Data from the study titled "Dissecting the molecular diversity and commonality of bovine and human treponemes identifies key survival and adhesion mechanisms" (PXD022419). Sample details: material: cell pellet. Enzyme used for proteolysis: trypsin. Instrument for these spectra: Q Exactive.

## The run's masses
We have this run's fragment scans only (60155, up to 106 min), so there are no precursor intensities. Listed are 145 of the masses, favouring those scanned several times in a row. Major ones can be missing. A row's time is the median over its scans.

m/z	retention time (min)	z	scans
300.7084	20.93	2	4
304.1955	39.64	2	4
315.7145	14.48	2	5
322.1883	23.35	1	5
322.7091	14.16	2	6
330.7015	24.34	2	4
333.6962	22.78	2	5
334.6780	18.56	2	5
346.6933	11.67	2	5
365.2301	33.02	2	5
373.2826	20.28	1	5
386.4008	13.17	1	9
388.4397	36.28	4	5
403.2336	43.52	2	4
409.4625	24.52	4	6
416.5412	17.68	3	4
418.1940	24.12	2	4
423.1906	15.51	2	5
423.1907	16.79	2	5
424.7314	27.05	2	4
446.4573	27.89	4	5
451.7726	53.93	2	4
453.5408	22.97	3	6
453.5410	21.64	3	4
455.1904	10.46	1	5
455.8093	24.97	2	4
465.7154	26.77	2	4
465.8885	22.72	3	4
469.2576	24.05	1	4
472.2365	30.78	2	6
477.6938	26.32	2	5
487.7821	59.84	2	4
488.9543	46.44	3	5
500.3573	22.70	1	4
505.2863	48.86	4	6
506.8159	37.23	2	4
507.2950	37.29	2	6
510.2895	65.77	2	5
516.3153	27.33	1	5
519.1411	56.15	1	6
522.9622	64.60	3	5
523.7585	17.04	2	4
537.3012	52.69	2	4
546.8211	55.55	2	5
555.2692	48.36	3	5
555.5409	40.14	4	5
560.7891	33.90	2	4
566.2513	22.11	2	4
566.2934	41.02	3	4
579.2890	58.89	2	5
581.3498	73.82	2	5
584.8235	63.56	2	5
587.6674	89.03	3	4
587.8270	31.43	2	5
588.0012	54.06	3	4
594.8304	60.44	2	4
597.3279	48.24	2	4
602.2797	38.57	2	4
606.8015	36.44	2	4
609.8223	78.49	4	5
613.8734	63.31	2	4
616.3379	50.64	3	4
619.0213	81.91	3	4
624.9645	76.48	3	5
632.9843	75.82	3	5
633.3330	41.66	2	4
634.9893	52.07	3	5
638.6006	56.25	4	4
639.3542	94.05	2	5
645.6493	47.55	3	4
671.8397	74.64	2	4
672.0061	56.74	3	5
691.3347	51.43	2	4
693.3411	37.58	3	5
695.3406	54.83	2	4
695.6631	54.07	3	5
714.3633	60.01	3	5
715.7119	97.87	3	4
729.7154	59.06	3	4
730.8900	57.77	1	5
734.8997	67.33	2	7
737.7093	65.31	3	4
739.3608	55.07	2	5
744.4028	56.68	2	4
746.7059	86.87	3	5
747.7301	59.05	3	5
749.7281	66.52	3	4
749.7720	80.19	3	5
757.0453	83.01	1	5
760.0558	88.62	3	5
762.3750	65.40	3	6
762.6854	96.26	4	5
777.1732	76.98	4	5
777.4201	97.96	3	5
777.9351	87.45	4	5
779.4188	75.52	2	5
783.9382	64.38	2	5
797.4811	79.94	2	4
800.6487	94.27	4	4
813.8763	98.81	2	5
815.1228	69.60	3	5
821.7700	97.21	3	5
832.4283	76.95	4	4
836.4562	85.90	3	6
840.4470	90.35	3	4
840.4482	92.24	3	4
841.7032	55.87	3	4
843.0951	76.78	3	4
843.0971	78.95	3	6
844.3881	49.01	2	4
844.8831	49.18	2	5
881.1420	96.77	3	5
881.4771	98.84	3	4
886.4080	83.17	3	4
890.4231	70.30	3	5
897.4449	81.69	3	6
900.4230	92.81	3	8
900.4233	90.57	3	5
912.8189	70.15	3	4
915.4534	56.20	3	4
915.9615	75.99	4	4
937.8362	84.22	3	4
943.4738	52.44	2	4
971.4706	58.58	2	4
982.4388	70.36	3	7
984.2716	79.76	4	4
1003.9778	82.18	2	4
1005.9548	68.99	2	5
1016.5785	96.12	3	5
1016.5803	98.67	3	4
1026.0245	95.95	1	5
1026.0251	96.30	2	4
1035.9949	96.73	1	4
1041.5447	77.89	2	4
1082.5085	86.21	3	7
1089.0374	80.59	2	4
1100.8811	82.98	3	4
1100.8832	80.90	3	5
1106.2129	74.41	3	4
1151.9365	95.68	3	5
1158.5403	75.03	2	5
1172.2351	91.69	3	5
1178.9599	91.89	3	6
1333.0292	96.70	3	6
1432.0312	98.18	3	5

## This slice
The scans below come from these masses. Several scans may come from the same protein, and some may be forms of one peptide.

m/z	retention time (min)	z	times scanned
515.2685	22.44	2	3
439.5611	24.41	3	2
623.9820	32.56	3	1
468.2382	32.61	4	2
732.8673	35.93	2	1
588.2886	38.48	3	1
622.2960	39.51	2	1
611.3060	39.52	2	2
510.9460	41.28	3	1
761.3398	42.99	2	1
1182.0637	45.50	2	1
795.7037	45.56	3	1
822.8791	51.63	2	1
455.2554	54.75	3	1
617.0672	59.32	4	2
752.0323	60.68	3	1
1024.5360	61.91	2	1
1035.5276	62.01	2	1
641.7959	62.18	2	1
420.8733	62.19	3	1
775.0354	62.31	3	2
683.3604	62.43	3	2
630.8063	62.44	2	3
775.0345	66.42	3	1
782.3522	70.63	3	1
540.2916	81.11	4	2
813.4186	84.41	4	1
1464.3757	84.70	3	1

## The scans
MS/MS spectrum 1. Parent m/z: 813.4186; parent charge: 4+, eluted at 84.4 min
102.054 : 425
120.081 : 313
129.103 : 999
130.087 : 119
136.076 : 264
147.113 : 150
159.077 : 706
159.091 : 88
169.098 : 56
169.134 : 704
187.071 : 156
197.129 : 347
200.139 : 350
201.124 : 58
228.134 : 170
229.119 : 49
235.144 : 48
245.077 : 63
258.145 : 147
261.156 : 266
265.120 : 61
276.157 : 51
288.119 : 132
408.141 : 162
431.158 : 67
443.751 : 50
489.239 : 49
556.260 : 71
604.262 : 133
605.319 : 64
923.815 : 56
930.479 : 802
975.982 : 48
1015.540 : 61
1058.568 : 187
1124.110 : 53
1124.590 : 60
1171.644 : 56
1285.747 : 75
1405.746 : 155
Proposed peptide: TGEPVYEDIAKVWDEISFIKPVETEVEK, 0.90
Protein: Cytochrome C oxidase subunit II (cfpA, A0A0B7GZM6, Treponema phagedenis)
Identified fragments: {"y1-H2O": 129.10, "y8": 930.48, "b2": 159.08, "int PV-CO": 169.13, "imm. E": 102.05, "int AK": 200.14, "int PV": 197.13, "imm. F": 120.08, "imm. Y": 136.08, "y9": 1058.57, "int YED": 408.14, "int GE": 187.07, "y12": 1405.75, "y1": 147.11, "y2-H2O": 258.15, "int PVYED": 604.26, "b3": 288.12, "y1-NH3": 130.09, "imm. W": 159.09, "int PVETE": 556.26, "int WDE": 431.16, "y5": 605.32, "int ED": 245.08, "y17-H2O^2": 1015.54, "int IS": 201.12, "y10": 1171.64, "y19^2": 1124.11, "y2": 276.16, "int DI": 229.12, "int EPVY": 489.24}

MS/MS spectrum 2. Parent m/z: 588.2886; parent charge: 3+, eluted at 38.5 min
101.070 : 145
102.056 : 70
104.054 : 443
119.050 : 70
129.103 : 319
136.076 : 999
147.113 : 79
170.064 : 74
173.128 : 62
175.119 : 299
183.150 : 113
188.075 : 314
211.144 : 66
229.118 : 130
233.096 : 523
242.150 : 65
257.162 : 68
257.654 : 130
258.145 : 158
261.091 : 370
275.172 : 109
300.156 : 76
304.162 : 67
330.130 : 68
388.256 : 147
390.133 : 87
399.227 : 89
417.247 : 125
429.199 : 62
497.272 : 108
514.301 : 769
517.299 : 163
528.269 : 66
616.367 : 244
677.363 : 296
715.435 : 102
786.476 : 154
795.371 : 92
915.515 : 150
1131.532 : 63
Proposed peptide: LKQM(ox)YDYQYPIER, 0.99
Protein: Cytochrome C oxidase subunit II (cfpA, A0A0B7GZM6, Treponema phagedenis)
Identified fragments: {"imm. Y": 136.08, "y4": 514.30, "imm. M": 104.05, "y1": 175.12, "y5": 677.36, "imm. Q": 101.07, "y4^2": 257.65, "y3": 417.25, "int PI-CO": 183.15, "y4-NH3": 497.27, "b6": 795.37, "imm. E": 102.06, "int KQ": 257.16, "y2": 304.16, "int PI": 211.14}
Further peaks fit a co-eluting peptide: MEEAVVELQK [z=2] - y1 147.11, b2 261.09, y2 275.17, y3 388.26, b3 390.13, y4 517.30, y5 616.37, y6 715.44, y7 786.48, y8 915.52

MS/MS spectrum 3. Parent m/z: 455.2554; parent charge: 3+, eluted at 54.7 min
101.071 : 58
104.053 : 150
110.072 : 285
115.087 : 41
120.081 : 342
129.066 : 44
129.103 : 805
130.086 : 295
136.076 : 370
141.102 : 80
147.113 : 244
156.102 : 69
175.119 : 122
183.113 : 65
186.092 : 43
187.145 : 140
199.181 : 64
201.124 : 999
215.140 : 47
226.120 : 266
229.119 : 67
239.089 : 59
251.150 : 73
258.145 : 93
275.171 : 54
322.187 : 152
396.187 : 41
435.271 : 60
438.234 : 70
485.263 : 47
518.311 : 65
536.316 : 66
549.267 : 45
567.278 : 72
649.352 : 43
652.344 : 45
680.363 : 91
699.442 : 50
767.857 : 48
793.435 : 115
Proposed peptide: DLVDKLIEYQK, 0.99
Protein: Segregation and condensation protein A (scpA, A0A0B7GYH5, Treponema phagedenis)
Identified fragments: {"a2": 201.12, "y1-H2O": 129.10, "imm. Y": 136.08, "y1-NH3": 130.09, "y1": 147.11, "y2-NH3": 258.15, "y5": 680.36, "y4": 567.28, "y3": 438.23, "b2": 229.12, "imm. Q": 101.07, "y2": 275.17, "y4-H2O": 549.27}

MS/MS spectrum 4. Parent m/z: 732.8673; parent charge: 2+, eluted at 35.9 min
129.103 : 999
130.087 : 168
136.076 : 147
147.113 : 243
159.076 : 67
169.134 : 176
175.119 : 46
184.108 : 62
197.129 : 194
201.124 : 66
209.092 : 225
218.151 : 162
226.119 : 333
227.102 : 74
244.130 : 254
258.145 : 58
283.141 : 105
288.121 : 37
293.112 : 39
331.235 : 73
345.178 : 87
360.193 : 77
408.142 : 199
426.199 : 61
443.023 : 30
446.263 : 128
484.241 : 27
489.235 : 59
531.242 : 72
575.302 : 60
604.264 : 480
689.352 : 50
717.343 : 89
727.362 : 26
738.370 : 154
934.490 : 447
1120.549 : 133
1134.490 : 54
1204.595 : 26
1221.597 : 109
Proposed peptide: DKTGEPVYEDIAK, 0.99
Protein: Cytochrome C oxidase subunit II (cfpA, A0A0B7GZM6, Treponema phagedenis)
Identified fragments: {"y1-H2O": 129.10, "int PVYED": 604.26, "y8": 934.49, "b2-H2O": 226.12, "b2": 244.13, "y1": 147.11, "int YED": 408.14, "int PV": 197.13, "int PV-CO": 169.13, "y1-NH3": 130.09, "y2": 218.15, "y6": 738.37, "imm. Y": 136.08, "y10": 1120.55, "y4": 446.26, "y11": 1221.60, "int PVYEDI": 717.34, "b3": 345.18, "int PVY": 360.19, "b2-NH3": 227.10, "y3": 331.24, "b5": 531.24, "int TG": 159.08, "y2-NH3": 201.12, "y5": 575.30, "int EPVY": 489.24, "b10": 1134.49, "int YE": 293.11, "int TGE": 288.12, "b7": 727.36}

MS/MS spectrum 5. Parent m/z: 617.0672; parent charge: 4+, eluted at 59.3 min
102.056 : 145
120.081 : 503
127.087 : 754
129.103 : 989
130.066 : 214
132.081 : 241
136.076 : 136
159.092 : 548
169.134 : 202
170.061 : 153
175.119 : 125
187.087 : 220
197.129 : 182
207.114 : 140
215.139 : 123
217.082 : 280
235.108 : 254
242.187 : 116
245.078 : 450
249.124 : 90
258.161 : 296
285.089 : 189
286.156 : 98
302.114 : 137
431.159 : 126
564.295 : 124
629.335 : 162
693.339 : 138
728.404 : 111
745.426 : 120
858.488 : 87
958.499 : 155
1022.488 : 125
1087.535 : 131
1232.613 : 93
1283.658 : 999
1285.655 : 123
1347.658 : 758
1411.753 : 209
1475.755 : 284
Proposed peptide: VWDEISFIKPVETEVEKM(ox)NR, 0.90
Protein: Cytochrome C oxidase subunit II (cfpA, A0A0B7GZM6, Treponema phagedenis)
Identified fragments: {"y11-CH4SO": 1283.66, "y11": 1347.66, "imm. W": 159.09, "imm. F": 120.08, "a2": 258.16, "y12": 1475.76, "y12-CH4SO": 1411.75, "y5-CH4SO": 629.34, "y8-CH4SO": 958.50, "imm. E": 102.06, "y5": 693.34, "y9-CH4SO": 1087.54, "int WDE": 431.16, "y8": 1022.49, "y1": 175.12, "y4": 564.30, "y6-CH4SO": 728.40, "b2": 286.16}

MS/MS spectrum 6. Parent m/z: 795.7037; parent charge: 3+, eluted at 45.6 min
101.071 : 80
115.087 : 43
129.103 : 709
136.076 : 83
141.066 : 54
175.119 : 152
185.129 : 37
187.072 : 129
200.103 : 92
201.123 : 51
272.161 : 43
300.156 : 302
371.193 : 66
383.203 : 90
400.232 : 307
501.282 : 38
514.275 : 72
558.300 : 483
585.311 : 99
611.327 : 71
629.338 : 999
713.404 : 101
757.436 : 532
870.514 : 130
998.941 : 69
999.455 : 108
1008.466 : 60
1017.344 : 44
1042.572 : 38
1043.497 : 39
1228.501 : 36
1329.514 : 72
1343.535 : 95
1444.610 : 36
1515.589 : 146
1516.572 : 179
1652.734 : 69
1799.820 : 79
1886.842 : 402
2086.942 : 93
Proposed peptide: ADIAQSFATADDDGDIKAGTPAGR with a sodium ion in place of a proton (+21.982 Da); the site is not settled, 0.90
Protein: Cytochrome C oxidase subunit II (cfpA, A0A0B7GZM6, Treponema phagedenis)
Identified fragments: {"y7": 629.34, "y8": 757.44, "y6": 558.30, "y19": 1886.84, "y4": 400.23, "b3": 300.16, "y1": 175.12, "b15": 1515.59, "y9": 870.51, "b2": 187.07, "y20-NH3^2": 999.46, "b13": 1343.54, "int AQ": 200.10, "y4-NH3": 383.20, "imm. Q": 101.07, "y18": 1799.82, "y7-H2O": 611.33, "y20-H2O^2": 998.94, "y17": 1652.73, "b4": 371.19, "a3": 272.16, "y5": 501.28, "y11": 1042.57, "int IA": 185.13, "b12": 1228.50}

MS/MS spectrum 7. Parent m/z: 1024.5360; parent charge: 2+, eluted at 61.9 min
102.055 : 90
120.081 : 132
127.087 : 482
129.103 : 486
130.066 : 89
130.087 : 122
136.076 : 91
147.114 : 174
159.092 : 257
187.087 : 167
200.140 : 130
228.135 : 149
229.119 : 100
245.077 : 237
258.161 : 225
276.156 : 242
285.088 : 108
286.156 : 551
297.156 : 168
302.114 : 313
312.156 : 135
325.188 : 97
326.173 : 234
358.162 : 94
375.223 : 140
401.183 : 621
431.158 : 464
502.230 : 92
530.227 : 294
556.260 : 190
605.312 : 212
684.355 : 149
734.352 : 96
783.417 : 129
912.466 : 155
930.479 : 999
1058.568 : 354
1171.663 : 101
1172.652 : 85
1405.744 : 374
Against scan 1, the neutral mass is about 1202.59 Da lighter. Shared peaks include that scan's y1, y2, y5, y8, y9, y10 and y12.
Proposed peptide: VWDEISFIKPVETEVEK, 0.99
Protein: Cytochrome C oxidase subunit II (cfpA, A0A0B7GZM6, Treponema phagedenis)
Identified fragments: {"y8": 930.48, "b3": 401.18, "b2": 286.16, "y1-H2O": 129.10, "int WDE": 431.16, "y12": 1405.74, "y9": 1058.57, "int WD": 302.11, "b4": 530.23, "imm. W": 159.09, "y2": 276.16, "int DE": 245.08, "int PVE": 326.17, "a2": 258.16, "y5": 605.31, "int PVETE": 556.26, "y1": 147.11, "y8-H2O": 912.47, "y3": 375.22, "imm. F": 120.08, "y1-NH3": 130.09, "y10": 1171.66, "int VE": 229.12, "y6": 734.35, "int DEI": 358.16, "a4": 502.23, "imm. E": 102.06}

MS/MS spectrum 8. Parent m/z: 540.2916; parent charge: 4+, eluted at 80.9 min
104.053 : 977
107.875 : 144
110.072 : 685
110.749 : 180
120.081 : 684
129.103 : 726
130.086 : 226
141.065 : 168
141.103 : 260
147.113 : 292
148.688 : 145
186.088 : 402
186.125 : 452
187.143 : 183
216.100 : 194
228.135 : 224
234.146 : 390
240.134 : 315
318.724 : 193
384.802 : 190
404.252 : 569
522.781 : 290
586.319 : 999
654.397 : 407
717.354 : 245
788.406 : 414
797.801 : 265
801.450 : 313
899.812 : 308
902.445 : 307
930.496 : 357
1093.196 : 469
Proposed peptide: KATLDGMANVLNEFLHGISK, 0.99
Protein: Cytochrome C oxidase subunit II (cfpA, A0A0B7GZM6, Treponema phagedenis)
Identified fragments: {"b6": 586.32, "imm. M": 104.05, "y1-H2O": 129.10, "imm. H": 110.07, "imm. F": 120.08, "y4": 404.25, "b8": 788.41, "y6": 654.40, "int AN": 186.09, "y2": 234.15, "y8": 930.50, "y7": 801.45, "b9": 902.45, "y1": 147.11, "y9^2": 522.78, "b7": 717.35, "y1-NH3": 130.09, "int LN": 228.14}

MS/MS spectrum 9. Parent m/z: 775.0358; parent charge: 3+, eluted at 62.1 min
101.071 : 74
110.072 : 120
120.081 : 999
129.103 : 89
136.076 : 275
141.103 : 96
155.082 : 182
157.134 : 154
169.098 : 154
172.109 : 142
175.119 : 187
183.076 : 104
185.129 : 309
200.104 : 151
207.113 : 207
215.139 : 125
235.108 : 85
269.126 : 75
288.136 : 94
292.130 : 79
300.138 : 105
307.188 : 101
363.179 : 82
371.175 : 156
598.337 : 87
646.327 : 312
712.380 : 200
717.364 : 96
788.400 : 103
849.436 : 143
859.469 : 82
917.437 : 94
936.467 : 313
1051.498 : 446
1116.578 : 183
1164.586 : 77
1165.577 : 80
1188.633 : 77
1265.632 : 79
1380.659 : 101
Proposed peptide: ASFIDM(ox)VDETPAIEAAPMAAEK, 0.60
Protein: Cytochrome C oxidase subunit II (cfpA, A0A0B7GZM6, Treponema phagedenis), if the peptide is right
Identified fragments: {"imm. F": 120.08, "y6": 646.33, "int AAPM": 371.18, "int APM": 300.14, "y8": 788.40, "y7": 717.36, "y9": 917.44, "b3-H2O": 288.14, "y1-H2O": 129.10}

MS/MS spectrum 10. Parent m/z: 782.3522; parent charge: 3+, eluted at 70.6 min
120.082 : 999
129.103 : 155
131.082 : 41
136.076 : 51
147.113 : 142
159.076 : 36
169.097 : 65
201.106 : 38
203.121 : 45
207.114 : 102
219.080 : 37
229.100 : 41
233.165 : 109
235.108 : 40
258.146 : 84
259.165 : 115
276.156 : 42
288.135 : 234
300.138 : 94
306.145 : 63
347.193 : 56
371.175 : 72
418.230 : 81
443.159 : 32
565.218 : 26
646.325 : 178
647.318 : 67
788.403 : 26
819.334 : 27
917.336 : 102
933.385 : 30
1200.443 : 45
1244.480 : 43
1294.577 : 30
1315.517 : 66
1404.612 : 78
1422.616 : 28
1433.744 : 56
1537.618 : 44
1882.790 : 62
Proposed peptide: ASFIDMVDETPAIEAAPMAAEK, carrying a calcium ion in place of two protons (+37.947 Da) at an undetermined site, 0.90
Protein: Cytochrome C oxidase subunit II (cfpA, A0A0B7GZM6, Treponema phagedenis)
Identified fragments: {"imm. F": 120.08, "b3-H2O": 288.14, "y6": 646.33, "y1-H2O": 129.10, "y1": 147.11, "int SF-CO": 207.11, "b8": 917.34, "int APM": 300.14, "y2-H2O": 258.15, "y4": 418.23, "int AAPM": 371.18, "b12": 1315.52, "int PA": 169.10, "b3": 306.15, "y3": 347.19, "b11": 1244.48, "y2": 276.16, "int PM": 229.10, "a2": 131.08, "int SF": 235.11, "y4-NH3^2": 201.11, "b2": 159.08, "y8": 788.40}

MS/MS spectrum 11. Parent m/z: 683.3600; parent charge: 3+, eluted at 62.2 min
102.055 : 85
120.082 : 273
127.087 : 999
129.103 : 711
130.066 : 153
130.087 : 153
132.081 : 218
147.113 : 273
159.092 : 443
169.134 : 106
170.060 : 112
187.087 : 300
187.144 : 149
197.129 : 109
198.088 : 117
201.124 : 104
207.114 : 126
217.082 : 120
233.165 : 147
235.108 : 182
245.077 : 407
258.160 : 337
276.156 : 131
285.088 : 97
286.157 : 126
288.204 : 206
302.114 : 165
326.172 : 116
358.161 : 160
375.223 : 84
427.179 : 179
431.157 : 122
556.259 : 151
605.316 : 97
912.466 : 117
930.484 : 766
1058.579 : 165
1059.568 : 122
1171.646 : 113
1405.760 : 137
Same neutral mass as scan 7, at another charge and at about the same time. Recurring here: scan 7's y1, y2, y3, y5, y8, y9, y10 and y12.
Proposed peptide: VWDEISFIKPVETEVEK, 0.98
Protein: Cytochrome C oxidase subunit II (cfpA, A0A0B7GZM6, Treponema phagedenis)
Identified fragments: {"y8": 930.48, "y1-H2O": 129.10, "imm. W": 159.09, "a2": 258.16, "imm. F": 120.08, "y1": 147.11, "y9": 1058.58, "int DEI": 358.16, "y2-NH3^2": 130.07, "y1-NH3": 130.09, "int PVETE": 556.26, "y12": 1405.76, "y2": 276.16, "b2": 286.16, "int WDE": 431.16, "y8-H2O": 912.47, "int PVE": 326.17, "y10": 1171.65, "y5": 605.32, "imm. E": 102.06, "y3": 375.22}

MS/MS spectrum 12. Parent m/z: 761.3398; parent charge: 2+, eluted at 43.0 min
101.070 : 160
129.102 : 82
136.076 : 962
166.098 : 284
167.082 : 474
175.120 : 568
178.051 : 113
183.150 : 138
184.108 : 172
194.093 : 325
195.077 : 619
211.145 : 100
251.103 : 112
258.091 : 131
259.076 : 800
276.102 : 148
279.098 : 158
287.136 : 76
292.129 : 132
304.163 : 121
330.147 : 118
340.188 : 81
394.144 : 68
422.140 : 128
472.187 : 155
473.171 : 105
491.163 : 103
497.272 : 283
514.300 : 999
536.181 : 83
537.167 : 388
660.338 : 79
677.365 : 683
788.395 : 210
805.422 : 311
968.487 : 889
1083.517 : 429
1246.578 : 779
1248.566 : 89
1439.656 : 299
Relative to scan 2, the neutral mass is about 241.18 Da lighter. Recurring here: scan 2's y1, y2, y4 and y5.
Proposed peptide: QM(ox)YDYQYPIER, 0.99
Protein: Cytochrome C oxidase subunit II (cfpA, A0A0B7GZM6, Treponema phagedenis)
Identified fragments: {"y4": 514.30, "imm. Y": 136.08, "y7": 968.49, "b2-NH3": 259.08, "y9": 1246.58, "y5": 677.37, "y1": 175.12, "y8": 1083.52, "b4-NH3": 537.17, "y6": 805.42, "y4-NH3": 497.27, "y6-NH3": 788.40, "a1": 101.07, "int YD": 279.10, "b2": 276.10, "int PI-CO": 183.15, "int YQ": 292.13, "b2-H2O": 258.09, "b3-NH3": 422.14, "y2": 304.16, "int YD-CO": 251.10, "int PI": 211.15, "b4-H2O": 536.18, "int PIE": 340.19, "y5-NH3": 660.34, "y2-NH3": 287.14}

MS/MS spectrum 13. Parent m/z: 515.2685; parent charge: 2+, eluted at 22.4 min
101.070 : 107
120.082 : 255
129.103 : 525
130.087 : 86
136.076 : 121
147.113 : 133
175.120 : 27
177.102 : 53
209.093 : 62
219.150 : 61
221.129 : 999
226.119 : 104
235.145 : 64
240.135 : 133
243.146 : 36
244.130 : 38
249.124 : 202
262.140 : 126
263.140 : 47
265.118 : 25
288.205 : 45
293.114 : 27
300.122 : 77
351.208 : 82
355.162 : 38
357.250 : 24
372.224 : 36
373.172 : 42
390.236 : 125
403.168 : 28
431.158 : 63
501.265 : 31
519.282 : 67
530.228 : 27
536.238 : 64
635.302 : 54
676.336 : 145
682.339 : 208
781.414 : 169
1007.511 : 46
Proposed peptide: TFVYEKDK, 0.99
Protein: Cytochrome C oxidase subunit II (cfpA, A0A0B7GZM6, Treponema phagedenis)
Identified fragments: {"a2": 221.13, "y1-H2O": 129.10, "imm. F": 120.08, "y5": 682.34, "b2": 249.12, "y6": 781.41, "y1": 147.11, "y2": 262.14, "y3": 390.24, "imm. Y": 136.08, "y1-NH3": 130.09, "y4": 519.28, "int YEKD": 536.24, "int VY-CO": 235.15, "int VY": 263.14, "int EKD": 373.17, "y2-H2O": 244.13, "int EKD-H2O": 355.16, "y3-H2O": 372.22, "y4-H2O": 501.27, "int YE": 293.11, "int YE-CO": 265.12}

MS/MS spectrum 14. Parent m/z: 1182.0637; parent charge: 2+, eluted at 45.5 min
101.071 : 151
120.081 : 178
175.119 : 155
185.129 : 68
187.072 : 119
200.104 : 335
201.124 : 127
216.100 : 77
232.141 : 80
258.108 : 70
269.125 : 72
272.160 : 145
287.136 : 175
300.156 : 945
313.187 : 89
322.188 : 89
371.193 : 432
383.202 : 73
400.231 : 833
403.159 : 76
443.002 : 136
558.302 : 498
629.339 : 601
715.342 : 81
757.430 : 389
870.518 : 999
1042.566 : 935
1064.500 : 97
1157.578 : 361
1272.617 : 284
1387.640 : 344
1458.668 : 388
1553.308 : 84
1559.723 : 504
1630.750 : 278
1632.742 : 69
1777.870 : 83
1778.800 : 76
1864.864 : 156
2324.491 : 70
Against scan 6, the neutral mass is about 21.98 Da lighter. Shared peaks include scan 6's b4, y1, y4, y6, y7, y8, y9 and y11. Shifted by that mass: scan 6's y17 to 1630.75, y19 to 1864.86.
Proposed peptide: ADIAQSFATADDDGDIKAGTPAGR, 0.99
Protein: Cytochrome C oxidase subunit II (cfpA, A0A0B7GZM6, Treponema phagedenis)
Identified fragments: {"y9": 870.52, "b3": 300.16, "y11": 1042.57, "y4": 400.23, "y7": 629.34, "y16": 1559.72, "y6": 558.30, "b4": 371.19, "y8": 757.43, "y15": 1458.67, "y12": 1157.58, "y14": 1387.64, "int AQ": 200.10, "y13": 1272.62, "y17": 1630.75, "imm. F": 120.08, "int AQS": 287.14, "y19": 1864.86, "y1": 175.12, "imm. Q": 101.07, "a3": 272.16, "b2": 187.07, "int IAQ": 313.19, "b7-H2O": 715.34, "y2": 232.14, "int QS": 216.10, "y4-NH3": 383.20, "int AQS-H2O": 269.13, "int IA": 185.13}

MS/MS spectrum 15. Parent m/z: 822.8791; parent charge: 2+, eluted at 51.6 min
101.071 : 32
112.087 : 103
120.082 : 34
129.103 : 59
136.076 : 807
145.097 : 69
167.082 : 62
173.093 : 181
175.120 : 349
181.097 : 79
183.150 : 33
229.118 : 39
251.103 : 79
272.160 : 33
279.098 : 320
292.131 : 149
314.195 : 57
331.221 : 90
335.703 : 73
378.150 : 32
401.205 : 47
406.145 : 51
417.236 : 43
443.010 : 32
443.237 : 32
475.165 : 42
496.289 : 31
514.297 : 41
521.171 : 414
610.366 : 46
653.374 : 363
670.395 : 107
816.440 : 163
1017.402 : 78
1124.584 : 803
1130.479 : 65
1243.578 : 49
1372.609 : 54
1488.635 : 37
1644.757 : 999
Proposed peptide: (pyro)-QMYDYQYPIERR, 0.99
Protein: Cytochrome C oxidase subunit II (cfpA, A0A0B7GZM6, Treponema phagedenis)
Identified fragments: {"precursor": 1644.76, "imm. Y": 136.08, "y8": 1124.58, "b4": 521.17, "y5-NH3": 653.37, "y1": 175.12, "int YD": 279.10, "y6-NH3": 816.44, "int YQ": 292.13, "y5": 670.40, "imm. R-NH3": 112.09, "y2": 331.22, "int YD-CO": 251.10, "y2-NH3": 314.20, "b3": 406.15, "y6^2": 417.24, "y3-NH3": 443.24, "a3": 378.15, "imm. Q": 101.07, "int PIER": 496.29}

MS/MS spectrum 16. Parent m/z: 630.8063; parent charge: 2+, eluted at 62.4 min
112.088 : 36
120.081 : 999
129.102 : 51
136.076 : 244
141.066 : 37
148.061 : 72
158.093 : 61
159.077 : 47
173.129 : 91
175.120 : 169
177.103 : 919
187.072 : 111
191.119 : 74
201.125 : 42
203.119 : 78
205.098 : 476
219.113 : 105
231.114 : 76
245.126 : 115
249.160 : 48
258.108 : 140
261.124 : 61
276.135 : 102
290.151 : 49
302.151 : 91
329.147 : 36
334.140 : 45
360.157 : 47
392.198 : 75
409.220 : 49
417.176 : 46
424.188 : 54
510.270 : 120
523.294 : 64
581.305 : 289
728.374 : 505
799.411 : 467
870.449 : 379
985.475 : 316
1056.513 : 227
Proposed peptide: GFADAAFATFSR, 0.99
Protein: Cytochrome C oxidase subunit II (cfpA, A0A0B7GZM6, Treponema phagedenis)
Identified fragments: {"imm. F": 120.08, "a2": 177.10, "y6": 728.37, "b2": 205.10, "y7": 799.41, "y8": 870.45, "y9": 985.48, "y5": 581.31, "y10": 1056.51, "y1": 175.12, "int ADA": 258.11, "y4": 510.27, "y2-NH3": 245.13, "int AD": 187.07, "int FA": 219.11, "b3": 276.14, "y3-NH3": 392.20, "int FA-CO": 191.12, "y1-NH3": 158.09, "y3": 409.22, "int AAF": 290.15, "int AD-CO": 159.08, "int FAD": 334.14, "imm. R-NH3": 112.09, "int ADAA": 329.15}

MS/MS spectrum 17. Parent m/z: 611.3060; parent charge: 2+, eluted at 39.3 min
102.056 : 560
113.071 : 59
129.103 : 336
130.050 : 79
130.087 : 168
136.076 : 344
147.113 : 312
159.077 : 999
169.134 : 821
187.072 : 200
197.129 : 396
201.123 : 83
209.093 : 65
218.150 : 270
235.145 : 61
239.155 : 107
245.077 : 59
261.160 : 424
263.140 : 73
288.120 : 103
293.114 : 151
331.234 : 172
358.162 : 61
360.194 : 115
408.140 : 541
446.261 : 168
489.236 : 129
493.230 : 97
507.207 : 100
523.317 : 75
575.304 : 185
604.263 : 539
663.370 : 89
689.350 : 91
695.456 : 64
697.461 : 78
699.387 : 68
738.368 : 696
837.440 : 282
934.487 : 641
Against scan 4, this peptide measures about 243.12 Da lighter. The peaks in common include that scan's y1, y2, y3, y4, y5, y6 and y8. Shifted by that mass: scan 4's b5 to 288.12 (b3 here).
Proposed peptide: TGEPVYEDIAK, 0.99
Protein: Cytochrome C oxidase subunit II (cfpA, A0A0B7GZM6, Treponema phagedenis)
Identified fragments: {"b2": 159.08, "int PV-CO": 169.13, "y6": 738.37, "y8": 934.49, "imm. E": 102.06, "int YED": 408.14, "int PVYED": 604.26, "int PV": 197.13, "imm. Y": 136.08, "y1-H2O": 129.10, "y1": 147.11, "y7": 837.44, "y2": 218.15, "int GE": 187.07, "y5": 575.30, "y3": 331.23, "y1-NH3": 130.09, "y4": 446.26, "int YE": 293.11, "int EPVY": 489.24, "int PVY": 360.19, "b3": 288.12, "int VYED": 507.21, "y2-NH3": 201.12, "int VY": 263.14, "int VY-CO": 235.15, "int EDI": 358.16, "int ED": 245.08}

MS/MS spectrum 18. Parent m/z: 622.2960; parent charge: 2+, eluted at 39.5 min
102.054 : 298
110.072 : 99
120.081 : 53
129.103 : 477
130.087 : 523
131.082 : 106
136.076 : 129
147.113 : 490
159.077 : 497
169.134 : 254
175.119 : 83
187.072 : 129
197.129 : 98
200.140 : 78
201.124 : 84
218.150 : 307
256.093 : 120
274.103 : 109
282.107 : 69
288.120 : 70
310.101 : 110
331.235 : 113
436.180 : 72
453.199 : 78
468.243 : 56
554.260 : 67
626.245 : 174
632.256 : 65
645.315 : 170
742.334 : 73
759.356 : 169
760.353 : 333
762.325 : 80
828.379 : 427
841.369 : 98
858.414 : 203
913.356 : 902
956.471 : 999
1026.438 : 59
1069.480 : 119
Relative to scan 17, this peptide measures about 21.98 Da heavier. Recurring here: that scan's b2, b3, y1, y2 and y3. Moved by the same mass: scan 17's y4 to 468.24, y6 to 760.35, y8 to 956.47.
Proposed peptide: TGEPVYEDIAK and a sodium ion in place of a proton (+21.982 Da), position not fixed by the fragments, 0.90
Protein: Cytochrome C oxidase subunit II (cfpA, A0A0B7GZM6, Treponema phagedenis)
Identified fragments: {"y8": 956.47, "b8": 913.36, "y1-NH3": 130.09, "b2": 159.08, "y1": 147.11, "y1-H2O": 129.10, "y6": 760.35, "y2": 218.15, "imm. E": 102.05, "int PV-CO": 169.13, "int PVYED(na)": 626.25, "int GE": 187.07, "imm. Y": 136.08, "y3": 331.24, "a2": 131.08, "int PV": 197.13, "y2-NH3": 201.12, "y2-H2O": 200.14, "y6-H2O": 742.33, "b3": 288.12, "b9": 1026.44, "y4": 468.24}

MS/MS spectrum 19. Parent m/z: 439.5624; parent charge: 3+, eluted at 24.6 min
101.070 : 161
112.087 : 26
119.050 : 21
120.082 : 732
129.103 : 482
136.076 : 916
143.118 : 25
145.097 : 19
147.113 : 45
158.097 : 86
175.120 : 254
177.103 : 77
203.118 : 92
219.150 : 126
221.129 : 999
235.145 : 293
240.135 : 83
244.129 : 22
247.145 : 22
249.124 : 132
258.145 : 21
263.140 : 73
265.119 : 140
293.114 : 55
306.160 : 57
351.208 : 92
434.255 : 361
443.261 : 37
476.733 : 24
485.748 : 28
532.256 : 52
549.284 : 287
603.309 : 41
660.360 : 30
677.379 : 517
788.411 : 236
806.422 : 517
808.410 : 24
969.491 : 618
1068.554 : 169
Relative to scan 13, this peptide measures about 287.14 Da heavier. Shared peaks include that scan's b2. Moved by the same mass: that scan's y1 to 434.26 (y3 here), y2 to 549.28 (y4 here), y3 to 677.38 (y5 here), y4 to 806.42 (y6 here), y5 to 969.49 (y7 here).
Proposed peptide: TFVYEKDKMR, 0.99
Protein: Cytochrome C oxidase subunit II (cfpA, A0A0B7GZM6, Treponema phagedenis)
Identified fragments: {"a2": 221.13, "imm. Y": 136.08, "imm. F": 120.08, "y7": 969.49, "y5": 677.38, "y6": 806.42, "y3": 434.26, "int VY-CO": 235.15, "y4": 549.28, "y1": 175.12, "y6-H2O": 788.41, "y8": 1068.55, "int YE-CO": 265.12, "b2": 249.12, "int FV-CO": 219.15, "int EK-H2O": 240.14, "int VY": 263.14, "y2": 306.16, "int YE": 293.11, "y4-NH3": 532.26, "imm. R-NH3": 112.09, "y7-NH3^2": 476.73, "int FV": 247.15, "int KD": 244.13, "int EK": 258.15}

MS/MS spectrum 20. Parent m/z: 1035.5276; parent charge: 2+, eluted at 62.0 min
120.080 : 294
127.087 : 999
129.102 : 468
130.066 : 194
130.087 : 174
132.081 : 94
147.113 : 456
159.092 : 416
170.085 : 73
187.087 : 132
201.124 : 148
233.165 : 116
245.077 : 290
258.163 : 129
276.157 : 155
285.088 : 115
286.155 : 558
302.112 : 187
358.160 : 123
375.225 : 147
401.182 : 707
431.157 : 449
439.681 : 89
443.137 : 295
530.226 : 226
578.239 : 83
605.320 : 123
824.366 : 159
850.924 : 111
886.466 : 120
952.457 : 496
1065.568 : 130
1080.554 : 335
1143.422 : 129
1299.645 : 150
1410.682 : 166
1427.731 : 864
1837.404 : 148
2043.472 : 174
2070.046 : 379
Against scan 11, this peptide measures about 21.98 Da heavier. Recurring here: that scan's b2, y1, y2, y3 and y5. Moved by the same mass: scan 11's y8 to 952.46, y9 to 1080.55, y12 to 1427.73.
Proposed peptide: VWDEISFIKPVETEVEK with a sodium ion in place of a proton (+21.982 Da) (unlocalised), 0.90
Protein: Cytochrome C oxidase subunit II (cfpA, A0A0B7GZM6, Treponema phagedenis)
Identified fragments: {"y12": 1427.73, "b3": 401.18, "b2": 286.16, "y8": 952.46, "y1-H2O": 129.10, "y1": 147.11, "int WDE": 431.16, "imm. W": 159.09, "precursor": 2070.05, "y9": 1080.55, "imm. F": 120.08, "int DE": 245.08, "b4": 530.23, "int WD": 302.11, "y1-NH3": 130.09, "y2": 276.16, "int IS": 201.12, "y3": 375.23, "a2": 258.16, "int DEI": 358.16, "y5": 605.32}

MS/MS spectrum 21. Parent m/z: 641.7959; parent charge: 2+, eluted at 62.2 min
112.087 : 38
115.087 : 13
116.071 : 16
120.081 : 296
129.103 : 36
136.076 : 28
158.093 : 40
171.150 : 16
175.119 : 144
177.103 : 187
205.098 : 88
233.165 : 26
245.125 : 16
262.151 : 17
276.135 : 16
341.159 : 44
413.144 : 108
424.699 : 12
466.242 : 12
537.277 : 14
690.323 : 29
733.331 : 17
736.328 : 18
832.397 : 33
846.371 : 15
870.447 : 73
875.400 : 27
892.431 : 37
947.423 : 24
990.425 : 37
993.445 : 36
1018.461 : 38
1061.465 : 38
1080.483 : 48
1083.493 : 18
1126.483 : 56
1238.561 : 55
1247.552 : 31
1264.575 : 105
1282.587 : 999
Proposed peptide: GFADAAFATFSR, carrying a sodium ion in place of a proton (+21.982 Da) at an undetermined site, 0.40
Protein: Cytochrome C oxidase subunit II (cfpA, A0A0B7GZM6, Treponema phagedenis), if the peptide is right
Identified fragments: {"precursor": 1282.59, "imm. F": 120.08, "a2": 177.10, "y1": 175.12, "b4": 413.14, "b2": 205.10, "y8": 870.45, "y1-NH3": 158.09, "imm. R-NH3": 112.09, "y10-NH3": 1061.47, "y9-NH3": 990.43, "y2": 262.15, "b3": 276.14, "y2-NH3": 245.13}

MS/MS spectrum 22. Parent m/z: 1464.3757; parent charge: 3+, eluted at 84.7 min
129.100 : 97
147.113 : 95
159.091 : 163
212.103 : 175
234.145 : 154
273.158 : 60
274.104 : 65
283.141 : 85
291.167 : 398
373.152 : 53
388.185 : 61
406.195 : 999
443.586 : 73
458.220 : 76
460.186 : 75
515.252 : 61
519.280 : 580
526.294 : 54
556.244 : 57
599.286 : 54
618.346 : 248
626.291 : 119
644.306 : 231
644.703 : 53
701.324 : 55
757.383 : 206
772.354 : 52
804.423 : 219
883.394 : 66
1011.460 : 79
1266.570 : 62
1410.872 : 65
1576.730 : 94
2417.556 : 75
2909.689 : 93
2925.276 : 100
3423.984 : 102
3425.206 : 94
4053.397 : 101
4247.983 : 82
Proposed peptide: none found

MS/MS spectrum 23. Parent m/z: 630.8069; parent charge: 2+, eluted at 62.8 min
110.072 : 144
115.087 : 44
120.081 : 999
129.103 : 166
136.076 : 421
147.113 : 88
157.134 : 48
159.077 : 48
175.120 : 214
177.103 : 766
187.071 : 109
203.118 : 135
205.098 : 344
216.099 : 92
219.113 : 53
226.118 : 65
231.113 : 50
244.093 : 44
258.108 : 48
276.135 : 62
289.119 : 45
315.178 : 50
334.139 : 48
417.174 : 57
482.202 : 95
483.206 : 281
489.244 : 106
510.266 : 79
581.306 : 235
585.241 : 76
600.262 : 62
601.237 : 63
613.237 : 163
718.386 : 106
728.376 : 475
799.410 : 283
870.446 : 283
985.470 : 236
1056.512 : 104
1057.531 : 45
The same precursor as scan 16 and at about the same time. Recurring here: that scan's y1, y4, y5, y6, y7, y8, y9 and y10.
Proposed peptide: GFADAAFATFSR, 0.99
Protein: Cytochrome C oxidase subunit II (cfpA, A0A0B7GZM6, Treponema phagedenis)
Identified fragments: {"imm. F": 120.08, "a2": 177.10, "y6": 728.38, "b2": 205.10, "y8": 870.45, "y7": 799.41, "y9": 985.47, "y5": 581.31, "y1": 175.12, "int AD": 187.07, "y10": 1056.51, "y4": 510.27, "b3": 276.14, "int FA": 219.11, "int AD-CO": 159.08, "int ADA": 258.11, "int FAD": 334.14}

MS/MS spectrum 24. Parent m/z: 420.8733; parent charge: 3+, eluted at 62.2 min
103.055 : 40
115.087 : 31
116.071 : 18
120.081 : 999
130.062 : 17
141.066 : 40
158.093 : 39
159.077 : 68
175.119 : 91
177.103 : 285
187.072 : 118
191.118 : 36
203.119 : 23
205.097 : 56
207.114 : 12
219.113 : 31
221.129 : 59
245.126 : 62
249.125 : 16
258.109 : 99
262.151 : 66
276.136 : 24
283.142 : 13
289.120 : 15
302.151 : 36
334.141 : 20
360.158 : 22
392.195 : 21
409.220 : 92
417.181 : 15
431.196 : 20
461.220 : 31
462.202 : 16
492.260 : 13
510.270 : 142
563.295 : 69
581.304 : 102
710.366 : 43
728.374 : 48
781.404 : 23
The same neutral mass as scan 16, at another charge and at about the same time. Recurring here: that scan's b2, b3, y1, y3, y4, y5 and y6.
Proposed peptide: GFADAAFATFSR, 0.99
Protein: Cytochrome C oxidase subunit II (cfpA, A0A0B7GZM6, Treponema phagedenis)
Identified fragments: {"imm. F": 120.08, "a2": 177.10, "y4": 510.27, "int AD": 187.07, "y5": 581.30, "int ADA": 258.11, "y3": 409.22, "y1": 175.12, "y5-H2O": 563.30, "int AD-CO": 159.08, "y2": 262.15, "y2-NH3": 245.13, "int TF-CO": 221.13, "b2": 205.10, "y6": 728.37, "y6-H2O": 710.37, "y1-NH3": 158.09, "int FA-CO": 191.12, "int FA": 219.11, "b3": 276.14, "y7-H2O": 781.40, "y3-NH3": 392.20, "int FAD": 334.14, "int TF": 249.13, "b5": 462.20, "y4-H2O": 492.26}

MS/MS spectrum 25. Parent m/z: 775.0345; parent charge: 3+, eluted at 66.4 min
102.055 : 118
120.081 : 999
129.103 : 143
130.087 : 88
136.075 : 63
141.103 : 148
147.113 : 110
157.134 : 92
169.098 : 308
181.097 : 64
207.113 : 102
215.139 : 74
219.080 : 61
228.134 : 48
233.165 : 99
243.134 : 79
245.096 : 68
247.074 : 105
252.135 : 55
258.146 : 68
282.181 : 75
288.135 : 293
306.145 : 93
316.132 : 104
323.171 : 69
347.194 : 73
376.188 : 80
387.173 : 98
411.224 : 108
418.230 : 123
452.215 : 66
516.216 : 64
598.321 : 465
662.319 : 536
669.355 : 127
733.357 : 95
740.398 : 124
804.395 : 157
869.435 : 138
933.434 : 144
Relative to scan 10, the neutral mass is about 21.95 Da lighter. Recurring here: scan 10's b3, y1, y3 and y4.
Proposed peptide: ASFIDMVDETPAIEAAPM(ox)AAEK, 0.90
Protein: Cytochrome C oxidase subunit II (cfpA, A0A0B7GZM6, Treponema phagedenis)
Identified fragments: {"imm. F": 120.08, "y6": 662.32, "y6-CH4SO": 598.32, "int PA": 169.10, "b3-H2O": 288.14, "y8": 804.40, "int PA-CO": 141.10, "y9": 933.43, "y1-H2O": 129.10, "y9-CH4SO": 869.44, "y7-CH4SO": 669.36, "y8-CH4SO": 740.40, "y4": 418.23, "imm. E": 102.06, "y1": 147.11, "int PAIE": 411.22, "int DM": 247.07, "int APM(ox)": 316.13, "int AAPM(ox)": 387.17, "y7": 733.36, "b3": 306.15, "y1-NH3": 130.09, "int FID": 376.19, "int IE": 243.13, "int PAI": 282.18, "int IE-CO": 215.14, "y3": 347.19, "y2-H2O": 258.15, "int PM(ox)": 245.10, "int PM(ox)AAE": 516.22, "int M(ox)A": 219.08}

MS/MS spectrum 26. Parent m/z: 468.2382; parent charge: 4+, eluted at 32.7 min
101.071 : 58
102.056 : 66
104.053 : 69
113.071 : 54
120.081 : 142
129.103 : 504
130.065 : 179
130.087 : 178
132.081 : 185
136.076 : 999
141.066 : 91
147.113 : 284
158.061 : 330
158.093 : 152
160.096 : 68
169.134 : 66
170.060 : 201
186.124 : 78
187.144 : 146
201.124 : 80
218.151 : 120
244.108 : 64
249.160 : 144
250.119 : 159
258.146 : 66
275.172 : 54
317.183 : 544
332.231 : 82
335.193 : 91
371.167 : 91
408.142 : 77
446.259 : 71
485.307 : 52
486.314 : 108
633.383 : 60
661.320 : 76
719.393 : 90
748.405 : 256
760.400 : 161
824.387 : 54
Compared with scan 4, the neutral mass is about 405.20 Da heavier. Recurring here: scan 4's y1, y2 and y4.
Proposed peptide: NYKDKTGEPVYEDIAK, 0.60
Protein: Cytochrome C oxidase subunit II (cfpA, A0A0B7GZM6, Treponema phagedenis), if the peptide is right
Identified fragments: {"imm. Y": 136.08, "y1-H2O": 129.10, "y1": 147.11, "y1-NH3": 130.09, "a2": 250.12, "y2": 218.15, "y2-NH3": 201.12, "int YED": 408.14, "y4": 446.26, "imm. E": 102.06}

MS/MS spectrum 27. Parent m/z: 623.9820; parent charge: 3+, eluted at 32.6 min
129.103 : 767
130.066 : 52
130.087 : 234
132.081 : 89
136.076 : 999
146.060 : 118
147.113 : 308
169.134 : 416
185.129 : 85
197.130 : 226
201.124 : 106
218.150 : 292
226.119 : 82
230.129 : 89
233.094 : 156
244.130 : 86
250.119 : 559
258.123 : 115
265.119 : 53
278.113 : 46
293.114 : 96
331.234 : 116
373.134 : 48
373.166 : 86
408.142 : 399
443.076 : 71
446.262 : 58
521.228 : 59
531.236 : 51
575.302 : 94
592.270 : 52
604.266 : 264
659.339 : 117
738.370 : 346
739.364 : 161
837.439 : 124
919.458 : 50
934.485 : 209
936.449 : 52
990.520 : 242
Relative to scan 4, this peptide measures about 405.20 Da heavier. Recurring here: scan 4's y1, y2, y3, y4, y5, y6 and y8. Moved by the same mass: scan 4's b5 to 936.45 (b8 here).
Proposed peptide: NYKDKTGEPVYEDIAK, 0.99
Protein: Cytochrome C oxidase subunit II (cfpA, A0A0B7GZM6, Treponema phagedenis)
Identified fragments: {"imm. Y": 136.08, "y1-H2O": 129.10, "a2": 250.12, "int PV-CO": 169.13, "int YED": 408.14, "y6": 738.37, "y1": 147.11, "y2": 218.15, "int PVYED": 604.27, "y1-NH3": 130.09, "int PV": 197.13, "y8": 934.49, "y7": 837.44, "y3": 331.23, "y2-NH3": 201.12, "int YE": 293.11, "y5": 575.30, "int KD": 244.13, "int IA": 185.13, "b4": 521.23, "y4": 446.26, "int YE-CO": 265.12, "b8": 936.45, "b2": 278.11}

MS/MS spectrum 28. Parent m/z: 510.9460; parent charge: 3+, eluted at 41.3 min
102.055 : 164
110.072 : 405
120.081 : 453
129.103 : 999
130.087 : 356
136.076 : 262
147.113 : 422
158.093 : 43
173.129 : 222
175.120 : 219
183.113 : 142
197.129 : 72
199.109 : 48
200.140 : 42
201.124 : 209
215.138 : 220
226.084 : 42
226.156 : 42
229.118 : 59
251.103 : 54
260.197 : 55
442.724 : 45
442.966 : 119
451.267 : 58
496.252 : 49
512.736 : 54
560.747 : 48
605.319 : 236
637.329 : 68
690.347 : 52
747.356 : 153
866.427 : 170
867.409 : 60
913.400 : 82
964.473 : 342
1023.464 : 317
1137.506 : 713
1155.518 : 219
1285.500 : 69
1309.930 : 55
Proposed peptide: EVIPKPTEADLYR, 0.90
Protein: Lipoprotein (TPHV1_100024, A0A0B7GQ35, Treponema phagedenis)
Identified fragments: {"y8": 964.47, "imm. Y": 136.08, "y1": 175.12, "a2": 201.12, "a1": 102.06, "y5": 637.33, "y7": 867.41, "b2": 229.12, "y3": 451.27, "y1-NH3": 158.09}

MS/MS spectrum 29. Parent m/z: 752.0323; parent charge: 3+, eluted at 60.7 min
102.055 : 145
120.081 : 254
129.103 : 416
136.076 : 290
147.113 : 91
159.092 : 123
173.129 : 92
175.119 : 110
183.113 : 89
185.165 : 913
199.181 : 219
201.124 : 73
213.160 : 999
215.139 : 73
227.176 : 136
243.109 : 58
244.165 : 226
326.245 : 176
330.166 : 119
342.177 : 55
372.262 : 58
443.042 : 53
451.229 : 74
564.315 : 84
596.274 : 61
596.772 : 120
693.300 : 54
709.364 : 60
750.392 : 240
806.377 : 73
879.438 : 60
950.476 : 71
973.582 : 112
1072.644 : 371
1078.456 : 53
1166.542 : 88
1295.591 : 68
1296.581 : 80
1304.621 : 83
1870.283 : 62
Proposed peptide: LSELMEQKESEAEWLFER, 0.99
Protein: Segregation and condensation protein A (scpA, A0A0B7GYH5, Treponema phagedenis)
Identified fragments: {"imm. F": 120.08, "y5": 750.39, "imm. E": 102.06, "imm. W": 159.09, "b3": 330.17, "y1": 175.12, "a2": 173.13, "b2-H2O": 183.11, "y9": 1166.54, "y4": 564.32, "y3": 451.23, "b2": 201.12, "y7": 950.48, "y10": 1295.59, "y6": 879.44}

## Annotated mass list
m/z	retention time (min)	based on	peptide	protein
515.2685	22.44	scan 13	TFVYEKDK	cfpA
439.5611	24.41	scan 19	TFVYEKDKMR	cfpA
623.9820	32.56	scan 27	NYKDKTGEPVYEDIAK	cfpA
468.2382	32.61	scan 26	NYKDKTGEPVYEDIAK (uncertain)	cfpA, if the peptide is right
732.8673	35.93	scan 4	DKTGEPVYEDIAK	cfpA
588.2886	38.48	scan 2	LKQM(ox)YDYQYPIER	cfpA
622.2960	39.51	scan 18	TGEPVYEDIAK with a sodium ion in place of a proton (+21.982 Da) (unlocalised)	cfpA
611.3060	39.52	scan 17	TGEPVYEDIAK	cfpA
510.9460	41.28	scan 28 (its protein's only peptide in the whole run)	EVIPKPTEADLYR	Lipoprotein (A0A0B7GQ35) (rests on one peptide)
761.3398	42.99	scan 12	QM(ox)YDYQYPIER	cfpA
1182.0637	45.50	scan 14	ADIAQSFATADDDGDIKAGTPAGR	cfpA
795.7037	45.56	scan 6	ADIAQSFATADDDGDIKAGTPAGR + a sodium ion in place of a proton (+21.982 Da) (site open)	cfpA
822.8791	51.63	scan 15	(pyro)-QMYDYQYPIERR	cfpA
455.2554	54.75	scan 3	DLVDKLIEYQK	scpA
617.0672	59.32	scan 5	VWDEISFIKPVETEVEKM(ox)NR	cfpA
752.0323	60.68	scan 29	LSELMEQKESEAEWLFER	scpA
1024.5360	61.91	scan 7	VWDEISFIKPVETEVEK	cfpA
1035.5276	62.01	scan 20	VWDEISFIKPVETEVEK + a sodium ion in place of a proton (+21.982 Da) (site open)	cfpA
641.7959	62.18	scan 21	GFADAAFATFSR with a sodium ion in place of a proton (+21.982 Da); the site is not settled (only a guess)	cfpA, if the peptide is right
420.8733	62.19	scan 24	GFADAAFATFSR	cfpA
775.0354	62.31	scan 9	ASFIDM(ox)VDETPAIEAAPMAAEK (uncertain)	cfpA, if the peptide is right
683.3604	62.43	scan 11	VWDEISFIKPVETEVEK	cfpA
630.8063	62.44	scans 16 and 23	GFADAAFATFSR	cfpA
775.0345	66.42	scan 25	ASFIDMVDETPAIEAAPM(ox)AAEK	cfpA
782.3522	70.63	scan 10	ASFIDMVDETPAIEAAPMAAEK with a calcium ion in place of two protons (+37.947 Da); the site is not settled	cfpA
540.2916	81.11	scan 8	KATLDGMANVLNEFLHGISK	cfpA
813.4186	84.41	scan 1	TGEPVYEDIAKVWDEISFIKPVETEVEK	cfpA
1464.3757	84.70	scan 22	unassigned	-

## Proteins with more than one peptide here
- Scans 1, 2, 4, 5, 6, 7, 8, 10, 11, 12, 13, 14, 15, 16, 17, 18, 19, 20, 23, 24, 25 and 27: 15 peptides of Cytochrome C oxidase subunit II (cfpA, A0A0B7GZM6, Treponema phagedenis). These scans cover residues 453-498, 508-521, 563-594 and 601-646 of its 679 residues. Scans 9, 21 and 26 may belong here too.
- Scans 3 and 29: 2 peptides of Segregation and condensation protein A (scpA, A0A0B7GYH5, Treponema phagedenis). These scans cover residues 99-109 and 113-130 of its 250 residues.